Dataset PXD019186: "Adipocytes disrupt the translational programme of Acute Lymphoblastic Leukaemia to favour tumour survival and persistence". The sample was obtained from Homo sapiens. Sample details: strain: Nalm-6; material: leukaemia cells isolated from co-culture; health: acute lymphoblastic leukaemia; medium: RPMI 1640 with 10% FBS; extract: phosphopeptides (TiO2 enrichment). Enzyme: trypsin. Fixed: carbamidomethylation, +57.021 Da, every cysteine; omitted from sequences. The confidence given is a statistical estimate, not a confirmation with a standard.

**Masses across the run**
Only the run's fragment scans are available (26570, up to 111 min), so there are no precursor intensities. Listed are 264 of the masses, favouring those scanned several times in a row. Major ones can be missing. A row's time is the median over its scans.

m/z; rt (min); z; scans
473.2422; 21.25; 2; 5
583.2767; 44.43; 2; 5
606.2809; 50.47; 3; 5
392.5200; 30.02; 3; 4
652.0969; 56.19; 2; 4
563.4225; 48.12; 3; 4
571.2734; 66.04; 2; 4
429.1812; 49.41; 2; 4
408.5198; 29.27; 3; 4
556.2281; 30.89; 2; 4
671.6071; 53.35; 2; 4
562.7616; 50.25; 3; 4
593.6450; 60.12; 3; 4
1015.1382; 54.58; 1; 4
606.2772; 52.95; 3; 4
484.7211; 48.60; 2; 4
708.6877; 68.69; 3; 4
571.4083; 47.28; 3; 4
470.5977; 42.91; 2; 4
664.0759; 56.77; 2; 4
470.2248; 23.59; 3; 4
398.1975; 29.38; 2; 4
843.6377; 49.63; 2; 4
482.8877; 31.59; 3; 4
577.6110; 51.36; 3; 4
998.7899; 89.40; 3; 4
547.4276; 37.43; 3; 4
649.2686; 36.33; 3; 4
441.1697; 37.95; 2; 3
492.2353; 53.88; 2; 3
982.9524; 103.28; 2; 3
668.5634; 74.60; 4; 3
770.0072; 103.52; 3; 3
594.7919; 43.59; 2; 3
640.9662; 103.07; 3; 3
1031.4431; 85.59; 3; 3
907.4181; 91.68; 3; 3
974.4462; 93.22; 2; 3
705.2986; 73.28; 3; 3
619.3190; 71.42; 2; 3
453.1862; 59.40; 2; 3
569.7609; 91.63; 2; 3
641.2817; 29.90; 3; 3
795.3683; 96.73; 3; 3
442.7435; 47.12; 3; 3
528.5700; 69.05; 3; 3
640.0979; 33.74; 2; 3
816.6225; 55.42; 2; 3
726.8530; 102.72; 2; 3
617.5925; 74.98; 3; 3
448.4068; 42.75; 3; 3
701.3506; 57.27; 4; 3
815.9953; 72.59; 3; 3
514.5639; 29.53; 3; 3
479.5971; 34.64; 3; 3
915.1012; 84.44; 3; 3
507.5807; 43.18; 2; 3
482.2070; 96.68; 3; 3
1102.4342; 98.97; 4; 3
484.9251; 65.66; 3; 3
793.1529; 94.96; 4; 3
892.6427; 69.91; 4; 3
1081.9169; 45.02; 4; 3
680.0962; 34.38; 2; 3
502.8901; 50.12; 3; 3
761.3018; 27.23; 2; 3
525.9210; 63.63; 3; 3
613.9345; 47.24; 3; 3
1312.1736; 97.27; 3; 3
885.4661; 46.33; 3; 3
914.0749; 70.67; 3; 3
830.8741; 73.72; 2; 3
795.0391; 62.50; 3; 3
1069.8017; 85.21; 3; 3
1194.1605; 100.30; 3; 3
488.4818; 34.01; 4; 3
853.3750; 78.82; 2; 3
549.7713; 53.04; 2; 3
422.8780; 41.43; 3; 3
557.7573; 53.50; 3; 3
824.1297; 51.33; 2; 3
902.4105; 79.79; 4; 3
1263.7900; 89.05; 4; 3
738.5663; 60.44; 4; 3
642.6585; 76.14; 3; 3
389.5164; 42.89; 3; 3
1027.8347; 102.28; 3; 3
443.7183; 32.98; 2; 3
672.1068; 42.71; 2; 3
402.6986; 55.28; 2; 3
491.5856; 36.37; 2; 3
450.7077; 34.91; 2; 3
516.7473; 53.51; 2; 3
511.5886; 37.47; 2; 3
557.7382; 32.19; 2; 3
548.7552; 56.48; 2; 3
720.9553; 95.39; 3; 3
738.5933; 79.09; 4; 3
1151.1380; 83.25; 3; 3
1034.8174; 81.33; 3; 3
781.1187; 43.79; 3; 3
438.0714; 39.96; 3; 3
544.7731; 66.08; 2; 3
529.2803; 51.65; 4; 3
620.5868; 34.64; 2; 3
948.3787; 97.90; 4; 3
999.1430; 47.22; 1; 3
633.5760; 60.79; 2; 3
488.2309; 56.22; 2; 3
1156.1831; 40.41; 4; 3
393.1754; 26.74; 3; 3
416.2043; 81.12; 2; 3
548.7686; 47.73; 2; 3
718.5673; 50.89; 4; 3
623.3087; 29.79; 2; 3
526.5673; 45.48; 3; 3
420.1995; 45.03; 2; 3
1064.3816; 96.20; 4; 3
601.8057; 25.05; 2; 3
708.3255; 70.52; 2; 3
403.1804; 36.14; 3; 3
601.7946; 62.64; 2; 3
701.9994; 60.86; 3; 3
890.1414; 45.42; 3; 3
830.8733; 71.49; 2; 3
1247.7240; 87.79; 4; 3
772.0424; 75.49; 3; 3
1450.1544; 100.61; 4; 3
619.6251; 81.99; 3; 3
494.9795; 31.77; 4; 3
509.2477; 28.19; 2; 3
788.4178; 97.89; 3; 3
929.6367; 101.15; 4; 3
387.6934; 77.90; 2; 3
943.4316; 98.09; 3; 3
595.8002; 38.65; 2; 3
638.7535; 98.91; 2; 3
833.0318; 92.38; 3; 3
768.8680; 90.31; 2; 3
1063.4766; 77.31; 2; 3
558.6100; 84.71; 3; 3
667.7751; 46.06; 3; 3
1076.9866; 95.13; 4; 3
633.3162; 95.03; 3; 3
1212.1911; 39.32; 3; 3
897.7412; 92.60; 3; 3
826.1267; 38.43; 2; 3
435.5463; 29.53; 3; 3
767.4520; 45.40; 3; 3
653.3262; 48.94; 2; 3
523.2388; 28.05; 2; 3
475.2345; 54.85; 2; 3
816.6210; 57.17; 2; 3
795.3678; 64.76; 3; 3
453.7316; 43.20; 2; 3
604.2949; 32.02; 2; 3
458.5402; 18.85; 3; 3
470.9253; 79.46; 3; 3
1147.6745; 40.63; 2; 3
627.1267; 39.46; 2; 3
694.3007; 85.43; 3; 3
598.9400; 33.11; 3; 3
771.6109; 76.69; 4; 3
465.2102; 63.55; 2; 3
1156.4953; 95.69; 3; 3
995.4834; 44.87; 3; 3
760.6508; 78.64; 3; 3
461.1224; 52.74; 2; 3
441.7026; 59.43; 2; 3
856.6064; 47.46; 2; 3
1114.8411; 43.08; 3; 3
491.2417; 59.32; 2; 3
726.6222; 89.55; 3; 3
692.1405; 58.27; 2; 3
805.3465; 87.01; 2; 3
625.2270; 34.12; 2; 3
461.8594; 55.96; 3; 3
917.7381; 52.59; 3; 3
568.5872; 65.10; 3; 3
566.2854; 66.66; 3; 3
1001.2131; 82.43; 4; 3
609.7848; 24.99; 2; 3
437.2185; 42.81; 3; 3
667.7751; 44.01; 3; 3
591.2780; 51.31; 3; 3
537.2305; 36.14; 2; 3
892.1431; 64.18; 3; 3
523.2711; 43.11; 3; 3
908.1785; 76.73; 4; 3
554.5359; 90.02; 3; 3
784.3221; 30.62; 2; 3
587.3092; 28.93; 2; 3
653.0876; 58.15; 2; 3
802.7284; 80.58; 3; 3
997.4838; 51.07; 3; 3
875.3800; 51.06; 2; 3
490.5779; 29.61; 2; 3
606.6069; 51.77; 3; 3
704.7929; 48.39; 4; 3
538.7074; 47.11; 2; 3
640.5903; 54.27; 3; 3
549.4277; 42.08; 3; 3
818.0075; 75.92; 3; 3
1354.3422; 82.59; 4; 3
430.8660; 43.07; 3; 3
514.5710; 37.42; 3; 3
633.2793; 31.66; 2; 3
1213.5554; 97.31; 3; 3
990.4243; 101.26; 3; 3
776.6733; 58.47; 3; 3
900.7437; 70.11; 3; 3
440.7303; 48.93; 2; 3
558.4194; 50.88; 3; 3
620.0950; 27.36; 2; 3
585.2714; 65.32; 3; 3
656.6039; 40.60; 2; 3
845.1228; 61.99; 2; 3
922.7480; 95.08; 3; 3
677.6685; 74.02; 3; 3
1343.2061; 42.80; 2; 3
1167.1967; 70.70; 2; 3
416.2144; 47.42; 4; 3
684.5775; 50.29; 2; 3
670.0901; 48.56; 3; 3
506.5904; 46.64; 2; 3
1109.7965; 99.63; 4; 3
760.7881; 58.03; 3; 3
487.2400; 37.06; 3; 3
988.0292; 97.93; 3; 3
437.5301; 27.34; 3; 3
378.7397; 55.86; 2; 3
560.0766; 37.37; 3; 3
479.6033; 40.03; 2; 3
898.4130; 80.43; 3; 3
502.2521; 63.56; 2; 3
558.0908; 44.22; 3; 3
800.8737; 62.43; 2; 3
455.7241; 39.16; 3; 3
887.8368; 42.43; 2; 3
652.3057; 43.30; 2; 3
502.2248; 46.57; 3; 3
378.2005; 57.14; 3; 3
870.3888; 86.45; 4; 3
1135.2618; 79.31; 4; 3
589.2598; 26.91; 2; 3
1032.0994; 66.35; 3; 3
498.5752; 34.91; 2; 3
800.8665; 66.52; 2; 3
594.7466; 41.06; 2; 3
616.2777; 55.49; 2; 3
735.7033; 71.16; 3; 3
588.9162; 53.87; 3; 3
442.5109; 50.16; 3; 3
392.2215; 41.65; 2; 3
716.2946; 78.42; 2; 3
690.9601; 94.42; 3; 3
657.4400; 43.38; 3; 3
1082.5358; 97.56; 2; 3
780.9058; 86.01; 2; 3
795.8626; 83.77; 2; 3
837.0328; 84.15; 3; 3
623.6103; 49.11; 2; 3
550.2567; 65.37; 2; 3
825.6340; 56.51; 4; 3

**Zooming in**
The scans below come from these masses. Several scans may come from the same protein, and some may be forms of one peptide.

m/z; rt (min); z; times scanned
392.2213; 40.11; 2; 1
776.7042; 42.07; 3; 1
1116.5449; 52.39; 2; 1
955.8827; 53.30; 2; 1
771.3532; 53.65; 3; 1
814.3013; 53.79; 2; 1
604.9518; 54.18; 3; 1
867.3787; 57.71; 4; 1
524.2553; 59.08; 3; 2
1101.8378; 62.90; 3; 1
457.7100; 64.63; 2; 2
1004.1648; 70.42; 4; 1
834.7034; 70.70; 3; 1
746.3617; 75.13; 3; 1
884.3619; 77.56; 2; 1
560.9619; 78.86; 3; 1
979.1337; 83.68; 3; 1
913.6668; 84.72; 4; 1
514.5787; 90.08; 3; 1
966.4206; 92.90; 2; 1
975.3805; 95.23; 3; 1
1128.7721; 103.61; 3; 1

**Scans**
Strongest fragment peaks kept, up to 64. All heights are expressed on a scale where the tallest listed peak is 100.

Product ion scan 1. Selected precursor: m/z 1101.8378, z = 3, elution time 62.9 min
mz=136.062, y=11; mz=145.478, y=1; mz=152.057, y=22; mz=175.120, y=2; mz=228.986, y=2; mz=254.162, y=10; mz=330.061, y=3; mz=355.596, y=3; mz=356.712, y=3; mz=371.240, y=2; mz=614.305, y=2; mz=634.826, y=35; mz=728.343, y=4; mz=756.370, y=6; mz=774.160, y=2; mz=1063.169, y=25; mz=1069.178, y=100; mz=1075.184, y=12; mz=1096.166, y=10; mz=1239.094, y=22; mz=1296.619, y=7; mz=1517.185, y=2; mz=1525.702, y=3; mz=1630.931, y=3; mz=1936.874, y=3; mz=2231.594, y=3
Fragment assignments: 1069.178 is precursor-H3PO4+++, 634.826 is y12++, 1096.166 is precursor-NH3+++, 254.162 is b2, 1296.619 is y25++, 756.370 is y15++, 728.343 is b6-H3PO4, 356.712 is y6++, 614.305 is b5-H3PO4, 371.240 is y3, 175.120 is y1
Peptide: RPQYS[Phospho]NPPVQGEVMEGADNQGAGEQGRPVR (90%)
Protein: Y-box-binding protein 1 (YBX1, P67809)

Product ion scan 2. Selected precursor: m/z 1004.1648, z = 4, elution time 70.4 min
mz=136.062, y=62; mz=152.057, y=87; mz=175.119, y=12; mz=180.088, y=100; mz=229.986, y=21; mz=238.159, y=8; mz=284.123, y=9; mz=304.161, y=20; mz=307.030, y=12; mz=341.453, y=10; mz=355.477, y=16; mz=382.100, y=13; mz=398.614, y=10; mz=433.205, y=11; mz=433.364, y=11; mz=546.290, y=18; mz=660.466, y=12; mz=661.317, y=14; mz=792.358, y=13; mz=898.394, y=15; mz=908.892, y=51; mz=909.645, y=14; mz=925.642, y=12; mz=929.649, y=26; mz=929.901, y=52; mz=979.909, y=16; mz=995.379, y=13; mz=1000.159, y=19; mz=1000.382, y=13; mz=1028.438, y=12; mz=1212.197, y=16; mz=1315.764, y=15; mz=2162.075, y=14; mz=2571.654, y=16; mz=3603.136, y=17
Fragment assignments: 908.892 is y32++++, 304.161 is y2, 546.290 is y4, 661.317 is y5, 792.358 is y6, 382.100 is b3, 175.119 is y1, 433.205 is y3, 284.123 is b3-H3PO4
Peptide: AET[Phospho]PSANHSESDSLSQHNDFLSDKDNNSNMDIEER (45%)
Protein: YEATS domain-containing protein 2 (YEATS2, Q9ULM3), if the peptide is right

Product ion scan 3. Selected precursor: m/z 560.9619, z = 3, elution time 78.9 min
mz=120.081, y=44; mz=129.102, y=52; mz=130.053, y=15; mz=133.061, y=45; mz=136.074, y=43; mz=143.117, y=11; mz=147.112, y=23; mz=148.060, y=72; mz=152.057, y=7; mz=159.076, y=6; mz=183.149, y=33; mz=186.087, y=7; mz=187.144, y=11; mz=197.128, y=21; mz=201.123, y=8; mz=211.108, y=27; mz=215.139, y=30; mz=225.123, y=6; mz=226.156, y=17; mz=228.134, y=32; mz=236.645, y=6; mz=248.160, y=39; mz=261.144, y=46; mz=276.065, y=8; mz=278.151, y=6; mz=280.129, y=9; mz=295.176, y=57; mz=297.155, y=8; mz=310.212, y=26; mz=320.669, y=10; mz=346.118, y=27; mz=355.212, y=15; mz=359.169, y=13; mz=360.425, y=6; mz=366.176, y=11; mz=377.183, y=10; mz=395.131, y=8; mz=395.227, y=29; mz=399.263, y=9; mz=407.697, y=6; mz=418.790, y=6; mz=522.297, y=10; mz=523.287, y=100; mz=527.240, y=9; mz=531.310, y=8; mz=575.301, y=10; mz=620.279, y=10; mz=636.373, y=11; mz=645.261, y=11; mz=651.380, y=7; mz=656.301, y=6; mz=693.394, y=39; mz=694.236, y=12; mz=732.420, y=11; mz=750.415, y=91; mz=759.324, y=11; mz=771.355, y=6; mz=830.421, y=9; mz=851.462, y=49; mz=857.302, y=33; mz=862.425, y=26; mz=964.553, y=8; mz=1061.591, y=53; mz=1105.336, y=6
Fragment assignments: 523.287 is y5, 750.415 is y8, 1061.591 is y11, 129.102 is y1-H2O, 851.462 is y9, 120.081 is Imm-F, 693.394 is y7, 248.160 is y2, 228.134 is b2, 215.139 is internal IT, 395.227 is y3, 211.108 is b2-NH3, 147.112 is y1, 197.128 is internal IT-H2O, 226.156 is internal PK, 359.169 is b6++, 187.144 is internal IT-CO, 636.373 is y6, 620.279 is b5, 522.297 is b5-H3PO4, 377.183 is internal GAFT, 830.421 is b7, 964.553 is y10, 297.155 is b3-H3PO4, 395.131 is b3, 531.310 is y11++, 225.123 is y4-NH3++, 159.076 is internal TG
Peptide: VQS[Phospho]PKPITGGLGAFTK (99%)
Protein: YEATS domain-containing protein 2 (YEATS2, Q9ULM3)

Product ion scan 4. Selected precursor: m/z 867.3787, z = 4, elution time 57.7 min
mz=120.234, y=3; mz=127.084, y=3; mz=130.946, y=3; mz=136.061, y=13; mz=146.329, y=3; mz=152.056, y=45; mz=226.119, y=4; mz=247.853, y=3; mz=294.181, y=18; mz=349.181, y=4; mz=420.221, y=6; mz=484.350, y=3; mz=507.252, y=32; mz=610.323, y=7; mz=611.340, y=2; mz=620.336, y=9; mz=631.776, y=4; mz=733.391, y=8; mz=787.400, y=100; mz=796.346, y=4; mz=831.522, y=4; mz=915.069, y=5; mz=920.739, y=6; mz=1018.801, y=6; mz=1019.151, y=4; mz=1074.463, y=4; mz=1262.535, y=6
Fragment assignments: 507.252 is y5, 620.336 is y6, 610.323 is b6, 420.221 is y4, 1074.463 is y22-H3PO4++, 349.181 is y3
Peptide: TSQPPVPQGEAEEDSQGKEGPSGSGDS[Phospho]QLSASSR (20%); TSQPPVPQGEAEEDSQGKEGPSGS[Phospho]GDSQLSASSR (15%); TSQPPVPQGEAEEDS[Phospho]QGKEGPSGSGDSQLSASSR (10%); TSQPPVPQGEAEEDSQGKEGPS[Phospho]GSGDSQLSASSR (10%)
Protein: General transcription factor 3C polypeptide 1 (GTF3C1, Q12789), if the peptide is right

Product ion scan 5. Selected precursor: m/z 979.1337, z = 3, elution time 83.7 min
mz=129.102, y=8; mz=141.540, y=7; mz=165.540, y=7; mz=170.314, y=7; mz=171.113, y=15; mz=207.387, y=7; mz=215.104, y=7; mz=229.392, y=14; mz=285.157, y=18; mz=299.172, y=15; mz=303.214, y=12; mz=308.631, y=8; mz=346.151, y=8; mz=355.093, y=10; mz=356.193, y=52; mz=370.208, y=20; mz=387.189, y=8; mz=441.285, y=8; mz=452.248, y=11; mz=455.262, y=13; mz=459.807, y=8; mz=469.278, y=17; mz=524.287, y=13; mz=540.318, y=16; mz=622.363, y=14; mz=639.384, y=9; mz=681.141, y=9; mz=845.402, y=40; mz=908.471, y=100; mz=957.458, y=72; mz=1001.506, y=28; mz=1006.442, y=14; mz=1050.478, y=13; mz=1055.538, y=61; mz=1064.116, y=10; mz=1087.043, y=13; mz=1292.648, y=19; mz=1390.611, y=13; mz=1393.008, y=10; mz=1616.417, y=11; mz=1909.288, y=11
Fragment assignments: 957.458 is y19-H3PO4++, 1055.538 is y10, 356.193 is internal AVNA, 845.402 is y8, 370.208 is internal NALA, 1292.648 is y13-H3PO4, 285.157 is internal AVN, 171.113 is b2, 299.172 is internal NAL, 622.363 is b7-NH3, 1006.442 is y19++, 1050.478 is y21-H3PO4++, 455.262 is b5, 639.384 is b7, 129.102 is y1-H2O, 387.189 is y3-H2O
Peptide: VAVNALAVGEPGTAS[Phospho]KPAS[Phospho]PIGGPTQEEK (55%); VAVNALAVGEPGT[Phospho]ASKPAS[Phospho]PIGGPTQEEK (35%)
Protein: E1A-binding protein p400 (EP400, Q96L91)

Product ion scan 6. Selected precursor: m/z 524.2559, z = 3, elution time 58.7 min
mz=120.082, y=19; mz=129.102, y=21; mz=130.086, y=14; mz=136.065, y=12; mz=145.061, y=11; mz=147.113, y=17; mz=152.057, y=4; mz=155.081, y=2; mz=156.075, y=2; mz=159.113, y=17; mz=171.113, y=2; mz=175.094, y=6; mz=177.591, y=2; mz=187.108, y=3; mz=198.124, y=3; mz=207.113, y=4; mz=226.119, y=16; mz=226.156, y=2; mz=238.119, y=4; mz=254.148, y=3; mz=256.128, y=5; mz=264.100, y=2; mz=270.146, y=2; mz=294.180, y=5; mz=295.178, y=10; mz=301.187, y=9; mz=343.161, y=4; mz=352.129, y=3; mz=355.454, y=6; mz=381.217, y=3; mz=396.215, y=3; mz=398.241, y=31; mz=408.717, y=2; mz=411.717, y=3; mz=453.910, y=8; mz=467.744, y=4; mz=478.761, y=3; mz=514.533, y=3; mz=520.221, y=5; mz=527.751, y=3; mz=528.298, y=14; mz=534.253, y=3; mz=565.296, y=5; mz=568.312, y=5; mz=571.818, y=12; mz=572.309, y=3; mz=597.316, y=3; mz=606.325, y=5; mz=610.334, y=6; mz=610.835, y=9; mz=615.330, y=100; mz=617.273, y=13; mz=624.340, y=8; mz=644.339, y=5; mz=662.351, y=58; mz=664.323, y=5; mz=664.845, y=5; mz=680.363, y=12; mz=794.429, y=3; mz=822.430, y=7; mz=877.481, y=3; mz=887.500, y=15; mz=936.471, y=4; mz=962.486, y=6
Fragment assignments: 615.330 is y12-H3PO4++, 662.351 is y6, 129.102 is y1-H2O, 120.082 is Imm-F, 147.113 is y1, 159.113 is internal SV-CO, 226.119 is b3-H2O, 887.500 is y8, 528.298 is y10-H3PO4++, 130.086 is y1-NH3, 571.818 is y11-H3PO4++, 145.061 is b2, 644.339 is y6-H2O, 294.180 is y2, 565.296 is y5, 664.323 is y12++, 187.108 is internal SV, 527.751 is y9++, 478.761 is y9-H3PO4++, 381.217 is y3, 226.156 is internal PK
Peptide: GSVSSVS[Phospho]PKPPSSFK (99%)
Protein: Denticleless protein homolog (DTL, Q9NZJ0)

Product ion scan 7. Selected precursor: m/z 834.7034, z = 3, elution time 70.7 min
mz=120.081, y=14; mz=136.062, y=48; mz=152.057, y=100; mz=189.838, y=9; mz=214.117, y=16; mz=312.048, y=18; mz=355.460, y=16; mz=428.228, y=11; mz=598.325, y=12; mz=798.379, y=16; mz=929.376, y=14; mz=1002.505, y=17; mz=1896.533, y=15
Fragment assignments: 1002.505 is y9, 798.379 is b8-H3PO4, 214.117 is b2, 120.081 is Imm-F, 598.325 is y6, 428.228 is y4
Peptide: VNSNGKES[Phospho]PGSSEFFQEAVSHGK (45%); VNS[Phospho]NGKESPGSSEFFQEAVSHGK (5%)
Protein: Mesoderm induction early response protein 1 (MIER1, Q8N108), if the peptide is right

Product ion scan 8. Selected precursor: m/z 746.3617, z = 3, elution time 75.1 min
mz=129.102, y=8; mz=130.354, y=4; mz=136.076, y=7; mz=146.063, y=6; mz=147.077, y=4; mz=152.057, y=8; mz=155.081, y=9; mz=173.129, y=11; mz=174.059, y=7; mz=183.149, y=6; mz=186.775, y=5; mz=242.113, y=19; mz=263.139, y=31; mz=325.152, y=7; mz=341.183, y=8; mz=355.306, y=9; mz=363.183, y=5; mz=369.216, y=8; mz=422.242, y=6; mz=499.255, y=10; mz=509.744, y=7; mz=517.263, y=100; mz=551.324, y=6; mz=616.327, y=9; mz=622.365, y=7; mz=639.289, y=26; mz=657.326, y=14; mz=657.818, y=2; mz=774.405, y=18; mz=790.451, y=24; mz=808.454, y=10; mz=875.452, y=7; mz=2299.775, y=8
Fragment assignments: 517.263 is y5, 242.113 is internal PGS, 774.405 is y8, 657.326 is y14-H3PO4++, 173.129 is a2, 808.454 is b9-H2O, 499.255 is y5-H2O, 616.327 is y6, 155.081 is internal PG, 369.216 is internal GTPI, 341.183 is b4-H2O, 129.102 is y1-H2O, 875.452 is y9, 622.365 is b7-H2O, 551.324 is b6-H2O, 363.183 is y3
Peptide: TVGTPIASVPGS[Phospho]TNTGTVPGSEK (35%); TVGT[Phospho]PIASVPGSTNTGTVPGSEK (20%); TVGTPIASVPGST[Phospho]NTGTVPGSEK (20%); T[Phospho]VGTPIASVPGSTNTGTVPGSEK (10%)
Protein: 26S proteasome non-ATPase regulatory subunit 1 (PSMD1, Q99460)

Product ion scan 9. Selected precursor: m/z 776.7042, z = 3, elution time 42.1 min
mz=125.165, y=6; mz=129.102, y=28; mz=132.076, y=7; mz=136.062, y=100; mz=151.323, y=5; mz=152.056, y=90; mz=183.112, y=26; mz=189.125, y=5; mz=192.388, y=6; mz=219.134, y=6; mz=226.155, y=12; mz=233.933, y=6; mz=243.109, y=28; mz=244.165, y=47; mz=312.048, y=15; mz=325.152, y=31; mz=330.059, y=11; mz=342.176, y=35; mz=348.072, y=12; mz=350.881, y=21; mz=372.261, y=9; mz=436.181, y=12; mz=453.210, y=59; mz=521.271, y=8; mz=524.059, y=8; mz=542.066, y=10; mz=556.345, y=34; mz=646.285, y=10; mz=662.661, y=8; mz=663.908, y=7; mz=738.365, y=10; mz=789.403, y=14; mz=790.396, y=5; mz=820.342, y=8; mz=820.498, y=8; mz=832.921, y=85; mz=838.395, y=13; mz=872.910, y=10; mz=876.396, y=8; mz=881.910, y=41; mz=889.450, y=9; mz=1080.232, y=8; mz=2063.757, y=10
Fragment assignments: 832.921 is y16-H3PO4++, 453.210 is b4, 244.165 is y2, 881.910 is y16++, 342.176 is internal VNQ, 556.345 is y5, 325.152 is b3, 129.102 is y1-H2O, 243.109 is internal NQ, 183.112 is a2, 789.403 is y15-H3PO4++, 838.395 is y15++, 436.181 is b4-NH3, 226.155 is y2-H2O, 872.910 is y16-H2O++, 372.261 is y3
Peptide: [Gln->pyro-Glu]-QVNQISGAHNTSDKQT[Phospho]PSKPK (70%); [Gln->pyro-Glu]-QVNQISGAHNTS[Phospho]DKQTPSKPK (10%); [Gln->pyro-Glu]-QVNQISGAHNT[Phospho]SDKQTPSKPK (5%)
Protein: Denticleless protein homolog (DTL, Q9NZJ0)

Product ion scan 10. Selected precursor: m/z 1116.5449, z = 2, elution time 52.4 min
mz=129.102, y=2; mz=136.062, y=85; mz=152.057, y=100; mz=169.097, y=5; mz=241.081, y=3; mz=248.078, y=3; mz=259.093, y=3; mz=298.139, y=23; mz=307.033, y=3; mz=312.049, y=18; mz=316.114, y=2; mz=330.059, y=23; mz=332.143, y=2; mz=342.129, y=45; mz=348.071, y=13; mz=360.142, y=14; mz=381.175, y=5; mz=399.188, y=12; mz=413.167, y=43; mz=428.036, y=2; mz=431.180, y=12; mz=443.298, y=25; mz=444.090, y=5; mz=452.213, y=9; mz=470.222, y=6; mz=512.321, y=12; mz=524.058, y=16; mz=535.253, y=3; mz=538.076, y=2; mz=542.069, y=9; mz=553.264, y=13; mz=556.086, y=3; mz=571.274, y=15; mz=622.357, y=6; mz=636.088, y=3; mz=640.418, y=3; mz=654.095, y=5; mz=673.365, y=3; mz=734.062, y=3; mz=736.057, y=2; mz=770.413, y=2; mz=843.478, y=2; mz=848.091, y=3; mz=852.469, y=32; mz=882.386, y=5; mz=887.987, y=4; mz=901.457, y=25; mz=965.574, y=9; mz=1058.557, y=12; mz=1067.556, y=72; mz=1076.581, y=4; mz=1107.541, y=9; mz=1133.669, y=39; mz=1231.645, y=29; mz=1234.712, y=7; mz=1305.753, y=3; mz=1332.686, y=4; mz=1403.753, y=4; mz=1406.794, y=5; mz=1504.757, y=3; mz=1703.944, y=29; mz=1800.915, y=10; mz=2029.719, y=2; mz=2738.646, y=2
Fragment assignments: 1067.556 is precursor-H3PO4++, 342.129 is b3-H2O, 413.167 is b4-H2O, 1133.669 is y11-H3PO4, 852.469 is y17-H3PO4++, 1231.645 is y11, 1703.944 is y17-H3PO4, 443.298 is y4, 901.457 is y17++, 298.139 is internal PAE, 571.274 is internal PAETAT, 360.142 is b3, 399.188 is internal ETAP, 431.180 is b4, 512.321 is y5-H3PO4, 1107.541 is precursor-H2O++, 965.574 is y9-H3PO4, 1234.712 is y12-H3PO4, 470.222 is internal PAETA, 622.357 is internal PAPVEK, 1406.794 is y14-H3PO4, 169.097 is internal AP, 882.386 is b9-H2O, 1332.686 is y12, 1403.753 is y13, 887.987 is y18-H3PO4++, 1504.757 is y14, 259.093 is b2, 241.081 is b2-H2O, 640.418 is y6-H3PO4, 1305.753 is y13-H3PO4, 129.102 is y1-H2O, 332.143 is a3
Peptide: [Acetyl]-SETAPAETATPAPVEKS[Phospho]PAKK (99%)
Protein: Histone H1.5 (H1-5, P16401)

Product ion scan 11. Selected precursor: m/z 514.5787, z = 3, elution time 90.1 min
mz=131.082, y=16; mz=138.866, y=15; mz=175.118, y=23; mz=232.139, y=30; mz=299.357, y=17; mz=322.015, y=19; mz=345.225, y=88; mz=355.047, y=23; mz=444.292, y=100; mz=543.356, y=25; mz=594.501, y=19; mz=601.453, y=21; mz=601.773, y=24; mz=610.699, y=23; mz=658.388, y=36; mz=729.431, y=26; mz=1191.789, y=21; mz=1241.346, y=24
Fragment assignments: 444.292 is y4, 345.225 is y3, 658.388 is y6, 232.139 is y2, 729.431 is y7, 543.356 is y5, 175.118 is y1
Peptide: S[Phospho]ASTDLGTADVVLGR (40%); SAS[Phospho]TDLGTADVVLGR (35%); SAST[Phospho]DLGTADVVLGR (15%)
Protein: R3H domain-containing protein 2 (R3HDM2, Q9Y2K5)

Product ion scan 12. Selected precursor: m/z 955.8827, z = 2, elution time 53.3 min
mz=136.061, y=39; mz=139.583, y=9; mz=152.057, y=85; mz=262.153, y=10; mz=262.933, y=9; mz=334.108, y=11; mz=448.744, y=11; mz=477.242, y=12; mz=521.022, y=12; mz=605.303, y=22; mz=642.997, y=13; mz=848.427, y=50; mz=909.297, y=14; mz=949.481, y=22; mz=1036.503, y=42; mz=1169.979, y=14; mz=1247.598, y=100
Fragment assignments: 1247.598 is y12, 848.427 is y8, 1036.503 is y10, 949.481 is y9, 605.303 is y5, 477.242 is y4, 334.108 is b3, 262.153 is y2
Peptide: MSDYS[Phospho]PNSTGSVQNTSR (90%); MSDY[Phospho]SPNSTGSVQNTSR (5%)
Protein: 3'-5' RNA nuclease TATDN2 (TATDN2, Q93075)

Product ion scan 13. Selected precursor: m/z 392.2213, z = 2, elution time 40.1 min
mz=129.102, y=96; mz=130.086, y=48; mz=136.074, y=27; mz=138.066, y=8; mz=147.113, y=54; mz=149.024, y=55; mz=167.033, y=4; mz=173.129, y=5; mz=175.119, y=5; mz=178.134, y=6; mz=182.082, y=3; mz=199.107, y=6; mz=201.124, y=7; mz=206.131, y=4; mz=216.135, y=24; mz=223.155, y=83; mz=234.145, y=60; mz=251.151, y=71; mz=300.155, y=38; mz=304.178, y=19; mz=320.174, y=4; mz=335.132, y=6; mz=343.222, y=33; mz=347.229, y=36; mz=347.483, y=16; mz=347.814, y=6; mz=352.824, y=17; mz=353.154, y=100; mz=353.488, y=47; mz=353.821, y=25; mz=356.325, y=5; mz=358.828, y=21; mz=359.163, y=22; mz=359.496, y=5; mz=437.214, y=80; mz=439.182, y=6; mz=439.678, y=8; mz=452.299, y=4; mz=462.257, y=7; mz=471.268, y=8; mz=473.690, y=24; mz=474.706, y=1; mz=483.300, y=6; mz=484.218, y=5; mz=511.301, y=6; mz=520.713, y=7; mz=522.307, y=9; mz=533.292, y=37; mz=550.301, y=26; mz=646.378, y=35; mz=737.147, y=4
Fragment assignments: 129.102 is y1-H2O, 223.155 is a2, 437.214 is b4, 251.151 is b2, 234.145 is y2, 147.113 is y1, 130.086 is y1-NH3, 300.155 is internal LAD, 533.292 is y5, 347.229 is y3, 646.378 is y6, 550.301 is b5, 216.135 is y2-H2O, 304.178 is b3-H2O, 522.307 is a5, 201.124 is internal LS, 462.257 is y4, 173.129 is internal LS-CO
Peptide: HLADLSK (99%)
Protein: Enolase 1 (ENO1, P00924, Saccharomyces cerevisiae), a common contaminant

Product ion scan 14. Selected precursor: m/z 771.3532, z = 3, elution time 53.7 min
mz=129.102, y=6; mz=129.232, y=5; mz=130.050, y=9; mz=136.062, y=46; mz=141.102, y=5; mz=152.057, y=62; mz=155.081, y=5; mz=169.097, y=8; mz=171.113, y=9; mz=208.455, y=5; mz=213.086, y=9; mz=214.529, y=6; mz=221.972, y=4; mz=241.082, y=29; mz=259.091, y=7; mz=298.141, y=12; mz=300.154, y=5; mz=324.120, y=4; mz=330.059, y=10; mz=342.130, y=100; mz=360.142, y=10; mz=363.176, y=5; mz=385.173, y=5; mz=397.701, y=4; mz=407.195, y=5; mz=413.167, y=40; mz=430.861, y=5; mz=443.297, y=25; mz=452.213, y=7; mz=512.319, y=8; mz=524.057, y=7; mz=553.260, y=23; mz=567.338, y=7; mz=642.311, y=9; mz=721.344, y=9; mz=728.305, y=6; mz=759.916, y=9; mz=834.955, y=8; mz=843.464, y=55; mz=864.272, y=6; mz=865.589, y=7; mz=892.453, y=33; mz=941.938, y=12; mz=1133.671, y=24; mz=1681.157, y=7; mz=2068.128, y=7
Relative to scan 10, the neutral mass is about 79.96 Da heavier. Shared peaks include scan 10's b2, b3 and y4.
Fragment assignments: 342.130 is b3-H2O, 413.167 is b4-H2O, 892.453 is y17-H3PO4++, 241.082 is b2-H2O, 443.297 is y4, 1133.671 is y11-H3PO4, 298.141 is internal PAE, 360.142 is b3, 130.050 is b1, 512.319 is y5-H3PO4, 169.097 is internal AP, 259.091 is b2, 567.338 is y11-H3PO4++, 129.102 is y1-H2O, 728.305 is b7, 141.102 is internal AP-CO
Peptide: [Acetyl]-SETAPAETAT[Phospho]PAPVEKS[Phospho]PAKK (80%); [Acetyl]-SETAPAET[Phospho]ATPAPVEKS[Phospho]PAKK (10%)
Protein: Histone H1.5 (H1-5, P16401)

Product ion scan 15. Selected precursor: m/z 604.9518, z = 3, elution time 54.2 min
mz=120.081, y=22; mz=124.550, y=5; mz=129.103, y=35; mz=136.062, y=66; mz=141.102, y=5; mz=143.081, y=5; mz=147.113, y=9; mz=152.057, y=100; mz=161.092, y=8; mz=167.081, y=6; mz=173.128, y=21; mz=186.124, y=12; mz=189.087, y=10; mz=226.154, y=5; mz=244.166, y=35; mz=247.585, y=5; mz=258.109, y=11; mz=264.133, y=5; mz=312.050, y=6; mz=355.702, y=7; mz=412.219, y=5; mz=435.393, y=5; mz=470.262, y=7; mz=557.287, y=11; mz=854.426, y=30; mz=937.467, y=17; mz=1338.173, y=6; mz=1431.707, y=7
Fragment assignments: 129.103 is y1-H2O, 244.166 is y2, 854.426 is y8, 120.081 is Imm-F, 937.467 is y9-H3PO4, 258.109 is b3-H2O, 189.087 is b2, 147.113 is y1, 161.092 is a2, 470.262 is y4, 226.154 is y2-H2O
Peptide: TSSAFVGKT[Phospho]PEASPEPK (85%)
Protein: 26S proteasome non-ATPase regulatory subunit 1 (PSMD1, Q99460)

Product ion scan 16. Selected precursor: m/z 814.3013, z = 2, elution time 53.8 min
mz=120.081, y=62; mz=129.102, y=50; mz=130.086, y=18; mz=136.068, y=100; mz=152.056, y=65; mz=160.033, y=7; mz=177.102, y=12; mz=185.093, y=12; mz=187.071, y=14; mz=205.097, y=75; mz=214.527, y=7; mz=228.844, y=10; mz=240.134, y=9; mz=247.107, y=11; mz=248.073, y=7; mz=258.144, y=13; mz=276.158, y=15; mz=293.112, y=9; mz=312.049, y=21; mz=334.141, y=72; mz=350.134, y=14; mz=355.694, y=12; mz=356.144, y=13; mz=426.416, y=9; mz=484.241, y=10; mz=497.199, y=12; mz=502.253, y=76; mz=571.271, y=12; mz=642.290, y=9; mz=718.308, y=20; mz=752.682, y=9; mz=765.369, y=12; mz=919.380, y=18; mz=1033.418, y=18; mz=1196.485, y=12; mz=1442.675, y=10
Fragment assignments: 502.253 is y4, 205.097 is b2, 334.141 is b3, 120.081 is Imm-F, 129.102 is y1-H2O, 718.308 is y6-H3PO4, 919.380 is y8-H3PO4, 130.086 is y1-NH3, 1033.418 is y9-H3PO4, 276.158 is y2, 187.071 is internal GE, 350.134 is internal GEY, 356.144 is internal PEE, 258.144 is y2-H2O, 571.271 is y5-H3PO4, 497.199 is b4, 177.102 is a2, 1196.485 is y10-H3PO4, 484.241 is y4-H2O, 293.112 is internal EY
Peptide: FGEYNSNM[Oxidation]S[Phospho]PEEK (98%)
Protein: Nucleolar protein 14 (NOP14, P78316)

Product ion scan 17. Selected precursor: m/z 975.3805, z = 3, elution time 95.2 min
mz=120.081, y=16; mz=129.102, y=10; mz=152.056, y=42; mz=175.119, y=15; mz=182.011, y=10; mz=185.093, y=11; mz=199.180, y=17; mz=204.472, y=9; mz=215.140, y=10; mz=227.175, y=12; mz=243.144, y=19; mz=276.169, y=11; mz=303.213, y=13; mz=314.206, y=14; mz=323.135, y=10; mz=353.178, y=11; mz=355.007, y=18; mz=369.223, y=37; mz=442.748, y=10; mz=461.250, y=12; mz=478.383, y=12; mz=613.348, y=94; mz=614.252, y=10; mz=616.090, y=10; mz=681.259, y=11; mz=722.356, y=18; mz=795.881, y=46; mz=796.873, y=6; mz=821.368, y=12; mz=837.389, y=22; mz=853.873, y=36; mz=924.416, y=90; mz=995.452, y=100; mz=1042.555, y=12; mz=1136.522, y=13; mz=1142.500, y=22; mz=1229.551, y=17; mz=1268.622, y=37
Fragment assignments: 995.452 is y9, 924.416 is y8, 837.389 is y7, 722.356 is y6, 1229.551 is y11, 199.180 is a2, 120.081 is Imm-F, 175.119 is y1, 314.206 is b3, 227.175 is b2, 461.250 is y4, 276.169 is y2
Peptide: LISMETSSSSDDS[Phospho]CDSFASDNFANTR (15%); LISMETS[Phospho]SSSDDSCDSFASDNFANTR (15%); LISMETSS[Phospho]SSDDSCDSFASDNFANTR (15%); LISMETSSS[Phospho]SDDSCDSFASDNFANTR (15%)
Protein: Cell division cycle-associated protein 7 (CDCA7, Q9BWT1), if the peptide is right

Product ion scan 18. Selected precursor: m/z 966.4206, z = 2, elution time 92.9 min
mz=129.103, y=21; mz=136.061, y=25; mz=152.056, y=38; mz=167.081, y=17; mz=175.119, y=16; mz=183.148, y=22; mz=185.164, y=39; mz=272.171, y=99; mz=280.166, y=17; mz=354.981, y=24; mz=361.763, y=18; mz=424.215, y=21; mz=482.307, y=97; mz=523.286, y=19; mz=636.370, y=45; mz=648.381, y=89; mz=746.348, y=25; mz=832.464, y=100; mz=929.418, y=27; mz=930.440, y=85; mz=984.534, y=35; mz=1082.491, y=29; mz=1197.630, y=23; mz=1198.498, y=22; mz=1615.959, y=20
Fragment assignments: 832.464 is y8-H3PO4, 272.171 is y2, 482.307 is y4, 648.381 is y6-H3PO4, 930.440 is y8, 636.370 is b7-H3PO4, 185.164 is a2, 1198.498 is y10, 523.286 is b6-H3PO4, 175.119 is y1
Peptide: IVSGS[Phospho]PIST[Phospho]PSPS[Phospho]PLPR (45%); IVSGS[Phospho]PIS[Phospho]TPSPS[Phospho]PLPR (25%); IVS[Phospho]GSPIST[Phospho]PSPS[Phospho]PLPR (10%); IVS[Phospho]GSPIS[Phospho]TPSPS[Phospho]PLPR (5%)
Protein: YEATS domain-containing protein 2 (YEATS2, Q9ULM3)

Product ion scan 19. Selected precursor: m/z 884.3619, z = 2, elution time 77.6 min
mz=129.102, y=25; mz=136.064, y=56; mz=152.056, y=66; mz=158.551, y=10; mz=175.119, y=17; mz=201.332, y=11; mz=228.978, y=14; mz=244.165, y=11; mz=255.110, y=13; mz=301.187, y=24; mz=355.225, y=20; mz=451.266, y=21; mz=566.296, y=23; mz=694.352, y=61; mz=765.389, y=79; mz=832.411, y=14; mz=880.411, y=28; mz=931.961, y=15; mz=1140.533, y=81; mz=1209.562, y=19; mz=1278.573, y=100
Fragment assignments: 1140.533 is y10, 765.389 is y7, 694.352 is y6, 880.411 is y8, 566.296 is y4, 451.266 is y3, 1209.562 is y11-H3PO4, 175.119 is y1, 255.110 is b3-H2O
Peptide: GTNTSS[Phospho]PYDAGADYLR (90%)
Protein: Zinc finger protein 280C (ZNF280C, Q8ND82)

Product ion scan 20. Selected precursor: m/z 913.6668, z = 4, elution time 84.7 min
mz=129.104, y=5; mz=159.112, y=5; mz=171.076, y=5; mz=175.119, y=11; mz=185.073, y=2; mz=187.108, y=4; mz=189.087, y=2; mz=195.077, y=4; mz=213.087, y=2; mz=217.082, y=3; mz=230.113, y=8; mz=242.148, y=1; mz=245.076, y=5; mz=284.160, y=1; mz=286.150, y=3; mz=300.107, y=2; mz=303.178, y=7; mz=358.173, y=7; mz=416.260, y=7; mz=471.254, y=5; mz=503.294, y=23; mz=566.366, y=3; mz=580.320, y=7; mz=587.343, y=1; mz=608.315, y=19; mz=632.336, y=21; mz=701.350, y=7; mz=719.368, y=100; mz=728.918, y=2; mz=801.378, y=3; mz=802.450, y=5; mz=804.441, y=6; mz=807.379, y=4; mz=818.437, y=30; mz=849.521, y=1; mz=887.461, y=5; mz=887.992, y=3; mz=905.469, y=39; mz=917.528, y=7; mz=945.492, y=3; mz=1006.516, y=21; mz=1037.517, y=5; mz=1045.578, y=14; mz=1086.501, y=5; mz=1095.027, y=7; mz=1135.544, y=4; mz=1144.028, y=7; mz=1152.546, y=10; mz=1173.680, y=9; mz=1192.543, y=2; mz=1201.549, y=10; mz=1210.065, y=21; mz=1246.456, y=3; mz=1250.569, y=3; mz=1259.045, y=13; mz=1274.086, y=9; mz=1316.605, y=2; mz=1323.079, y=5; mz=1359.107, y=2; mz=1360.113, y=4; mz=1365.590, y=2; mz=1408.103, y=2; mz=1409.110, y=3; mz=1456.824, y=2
Fragment assignments: 719.368 is y6, 905.469 is y8, 818.437 is y7, 503.294 is y4, 1210.065 is b22-H3PO4++, 632.336 is y5, 1006.516 is y9, 608.315 is b5, 1045.578 is b9, 1259.045 is b22++, 175.119 is y1, 1152.546 is b21-H3PO4++, 1201.549 is b21++, 1173.680 is b10, 230.113 is b2, 580.320 is a5, 1144.028 is b20++, 917.528 is b8, 303.178 is y2, 358.173 is b3, 1095.027 is b20-H3PO4++, 416.260 is y3, 701.350 is y6-H2O, 804.441 is b7, 1086.501 is b19++, 471.254 is b4, 159.112 is internal SV-CO, 171.076 is internal TS-H2O, 1037.517 is b19-H3PO4++, 245.076 is internal DE, 887.461 is y8-H2O, 802.450 is b14++, 187.108 is internal SV, 1135.544 is y10, 945.492 is b17++, 1409.110 is b25-NH3++, 566.366 is internal PVLQK, 887.992 is b16++, 1250.569 is y11, 217.082 is internal SE, 286.150 is y2-NH3, 1365.590 is y12, 728.918 is b13++, 213.087 is b2-NH3, 189.087 is internal TS, 1456.824 is b13, 1192.543 is b21-H2O++, 587.343 is b10++, 284.160 is internal PSV, 242.148 is internal QL
Peptide: TQQLHPVLQKPSVFGNDS[Phospho]DDDDETSVSESLQR (99%)
Protein: Nuclear speckle splicing regulatory protein 1 (NSRP1, Q9H0G5)

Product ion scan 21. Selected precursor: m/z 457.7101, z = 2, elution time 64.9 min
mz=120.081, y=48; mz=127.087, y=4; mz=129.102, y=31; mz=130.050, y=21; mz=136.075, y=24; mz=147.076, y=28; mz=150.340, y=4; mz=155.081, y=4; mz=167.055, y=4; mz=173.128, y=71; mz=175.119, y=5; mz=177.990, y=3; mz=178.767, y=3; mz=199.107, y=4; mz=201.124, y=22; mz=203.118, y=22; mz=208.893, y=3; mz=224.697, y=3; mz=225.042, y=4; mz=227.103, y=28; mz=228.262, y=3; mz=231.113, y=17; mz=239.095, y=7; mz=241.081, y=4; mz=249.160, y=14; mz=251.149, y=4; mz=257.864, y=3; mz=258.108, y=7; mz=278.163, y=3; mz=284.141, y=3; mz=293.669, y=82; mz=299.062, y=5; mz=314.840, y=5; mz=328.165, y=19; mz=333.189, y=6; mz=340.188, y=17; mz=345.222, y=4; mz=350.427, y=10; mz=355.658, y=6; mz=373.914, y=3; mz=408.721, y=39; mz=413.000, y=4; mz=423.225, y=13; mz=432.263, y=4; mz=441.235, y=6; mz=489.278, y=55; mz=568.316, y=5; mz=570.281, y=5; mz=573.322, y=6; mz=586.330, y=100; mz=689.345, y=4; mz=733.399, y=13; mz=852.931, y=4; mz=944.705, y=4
Fragment assignments: 586.330 is y6, 293.669 is y6++, 489.278 is y5, 120.081 is Imm-F, 408.721 is precursor-H3PO4++, 328.165 is b3-H3PO4, 231.113 is b2-H3PO4, 733.399 is y7, 333.189 is y3, 175.119 is y1, 568.316 is y6-H2O, 155.081 is internal PG, 127.087 is internal PG-CO
Peptide: T[Phospho]FPGVASR (99%)
Protein: Cell division cycle-associated protein 7 (CDCA7, Q9BWT1)

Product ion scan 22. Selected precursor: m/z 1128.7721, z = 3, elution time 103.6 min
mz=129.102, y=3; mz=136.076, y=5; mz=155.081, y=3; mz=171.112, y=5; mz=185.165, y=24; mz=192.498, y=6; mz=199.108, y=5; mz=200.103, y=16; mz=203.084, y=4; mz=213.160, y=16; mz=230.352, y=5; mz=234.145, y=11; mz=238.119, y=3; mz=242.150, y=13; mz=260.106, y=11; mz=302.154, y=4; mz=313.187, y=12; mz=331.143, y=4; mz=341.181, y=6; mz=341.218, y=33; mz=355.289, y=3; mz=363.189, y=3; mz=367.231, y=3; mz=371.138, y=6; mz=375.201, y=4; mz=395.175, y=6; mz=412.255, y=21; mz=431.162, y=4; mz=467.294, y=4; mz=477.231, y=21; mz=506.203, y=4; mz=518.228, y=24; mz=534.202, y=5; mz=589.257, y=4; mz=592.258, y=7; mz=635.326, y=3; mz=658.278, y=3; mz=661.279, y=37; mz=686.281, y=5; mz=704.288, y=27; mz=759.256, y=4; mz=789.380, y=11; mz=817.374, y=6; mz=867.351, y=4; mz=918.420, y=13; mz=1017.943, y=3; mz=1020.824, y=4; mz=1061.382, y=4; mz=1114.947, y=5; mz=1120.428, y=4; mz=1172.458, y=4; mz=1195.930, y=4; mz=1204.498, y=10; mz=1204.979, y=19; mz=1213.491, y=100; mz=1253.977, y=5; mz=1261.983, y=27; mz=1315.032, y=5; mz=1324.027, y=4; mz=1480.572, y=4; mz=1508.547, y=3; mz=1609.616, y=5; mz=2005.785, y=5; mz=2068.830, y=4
Fragment assignments: 661.279 is y6-H3PO4, 341.218 is b3, 185.165 is a2, 518.228 is internal PTGFD, 412.255 is b4, 477.231 is y4, 213.160 is b2, 918.420 is y8-H3PO4, 313.187 is internal LQA, 234.145 is y2, 789.380 is y7-H3PO4, 260.106 is internal AMG, 592.258 is y5, 136.076 is Imm-Y, 534.202 is internal IECM, 759.256 is y6, 331.143 is y6-H3PO4++, 1061.382 is y18-H3PO4++, 129.102 is y1-H2O, 363.189 is y3
Peptide: VLQAMGYPTGFDADIECMS[Phospho]SDEKS[Phospho]DNESK (45%); VLQAMGYPTGFDADIECMSS[Phospho]DEKS[Phospho]DNESK (30%); VLQAMGY[Phospho]PTGFDADIECMSSDEKS[Phospho]DNESK (10%)
Protein: Spermatid perinuclear RNA-binding protein (STRBP, Q96SI9)

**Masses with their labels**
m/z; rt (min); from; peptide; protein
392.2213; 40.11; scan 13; HLADLSK; ENO1 of Saccharomyces cerevisiae, a contaminant
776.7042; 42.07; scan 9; [Gln->pyro-Glu]-QVNQISGAHNTSDKQT[Phospho]PSKPK (site uncertain); DTL
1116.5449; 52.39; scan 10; [Acetyl]-SETAPAETATPAPVEKS[Phospho]PAKK; H1-5
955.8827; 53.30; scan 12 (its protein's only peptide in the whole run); MSDYS[Phospho]PNSTGSVQNTSR (site uncertain); TATDN2 (rests on one peptide)
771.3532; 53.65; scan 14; [Acetyl]-SETAPAETAT[Phospho]PAPVEKS[Phospho]PAKK (site uncertain); H1-5
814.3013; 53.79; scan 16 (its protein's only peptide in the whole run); FGEYNSNM[Oxidation]S[Phospho]PEEK; NOP14 (rests on one peptide)
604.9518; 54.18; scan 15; TSSAFVGKT[Phospho]PEASPEPK; PSMD1
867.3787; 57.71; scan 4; TSQPPVPQGEAEEDSQGKEGPSGSGDS[Phospho]QLSASSR (only a guess); GTF3C1, if the peptide is right
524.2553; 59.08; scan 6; GSVSSVS[Phospho]PKPPSSFK; DTL
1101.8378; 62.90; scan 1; RPQYS[Phospho]NPPVQGEVMEGADNQGAGEQGRPVR; YBX1
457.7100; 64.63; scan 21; T[Phospho]FPGVASR; CDCA7
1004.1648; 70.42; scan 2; AET[Phospho]PSANHSESDSLSQHNDFLSDKDNNSNMDIEER (only a guess); YEATS2, if the peptide is right
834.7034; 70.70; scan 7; VNSNGKES[Phospho]PGSSEFFQEAVSHGK (only a guess); MIER1, if the peptide is right
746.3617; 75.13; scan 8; TVGTPIASVPGS[Phospho]TNTGTVPGSEK (site uncertain); PSMD1
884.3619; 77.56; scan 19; GTNTSS[Phospho]PYDAGADYLR; ZNF280C
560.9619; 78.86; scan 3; VQS[Phospho]PKPITGGLGAFTK; YEATS2
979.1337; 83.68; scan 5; VAVNALAVGEPGTAS[Phospho]KPAS[Phospho]PIGGPTQEEK (site uncertain); EP400
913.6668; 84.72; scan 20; TQQLHPVLQKPSVFGNDS[Phospho]DDDDETSVSESLQR; NSRP1
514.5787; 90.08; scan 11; S[Phospho]ASTDLGTADVVLGR (site uncertain); R3HDM2
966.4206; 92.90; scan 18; IVSGS[Phospho]PIST[Phospho]PSPS[Phospho]PLPR (site uncertain); YEATS2
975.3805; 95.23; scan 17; LISMETSSSSDDS[Phospho]CDSFASDNFANTR (only a guess); CDCA7, if the peptide is right
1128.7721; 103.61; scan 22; VLQAMGYPTGFDADIECMS[Phospho]SDEKS[Phospho]DNESK (site uncertain); STRBP

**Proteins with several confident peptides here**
- Scans 3 and 18: 2 peptides of YEATS domain-containing protein 2 (YEATS2, Q9ULM3). These scans cover residues 461-477 and 573-588 of its 1422 residues. Scan 2 may belong here too.
- Scans 6 and 9: 2 peptides of Denticleless protein homolog (DTL, Q9NZJ0). These scans cover residues 181-201 and 484-498 of its 730 residues.
- Scans 8 and 15: 2 peptides of 26S proteasome non-ATPase regulatory subunit 1 (PSMD1, Q99460). These scans cover residues 270-292 and 303-319 of its 953 residues.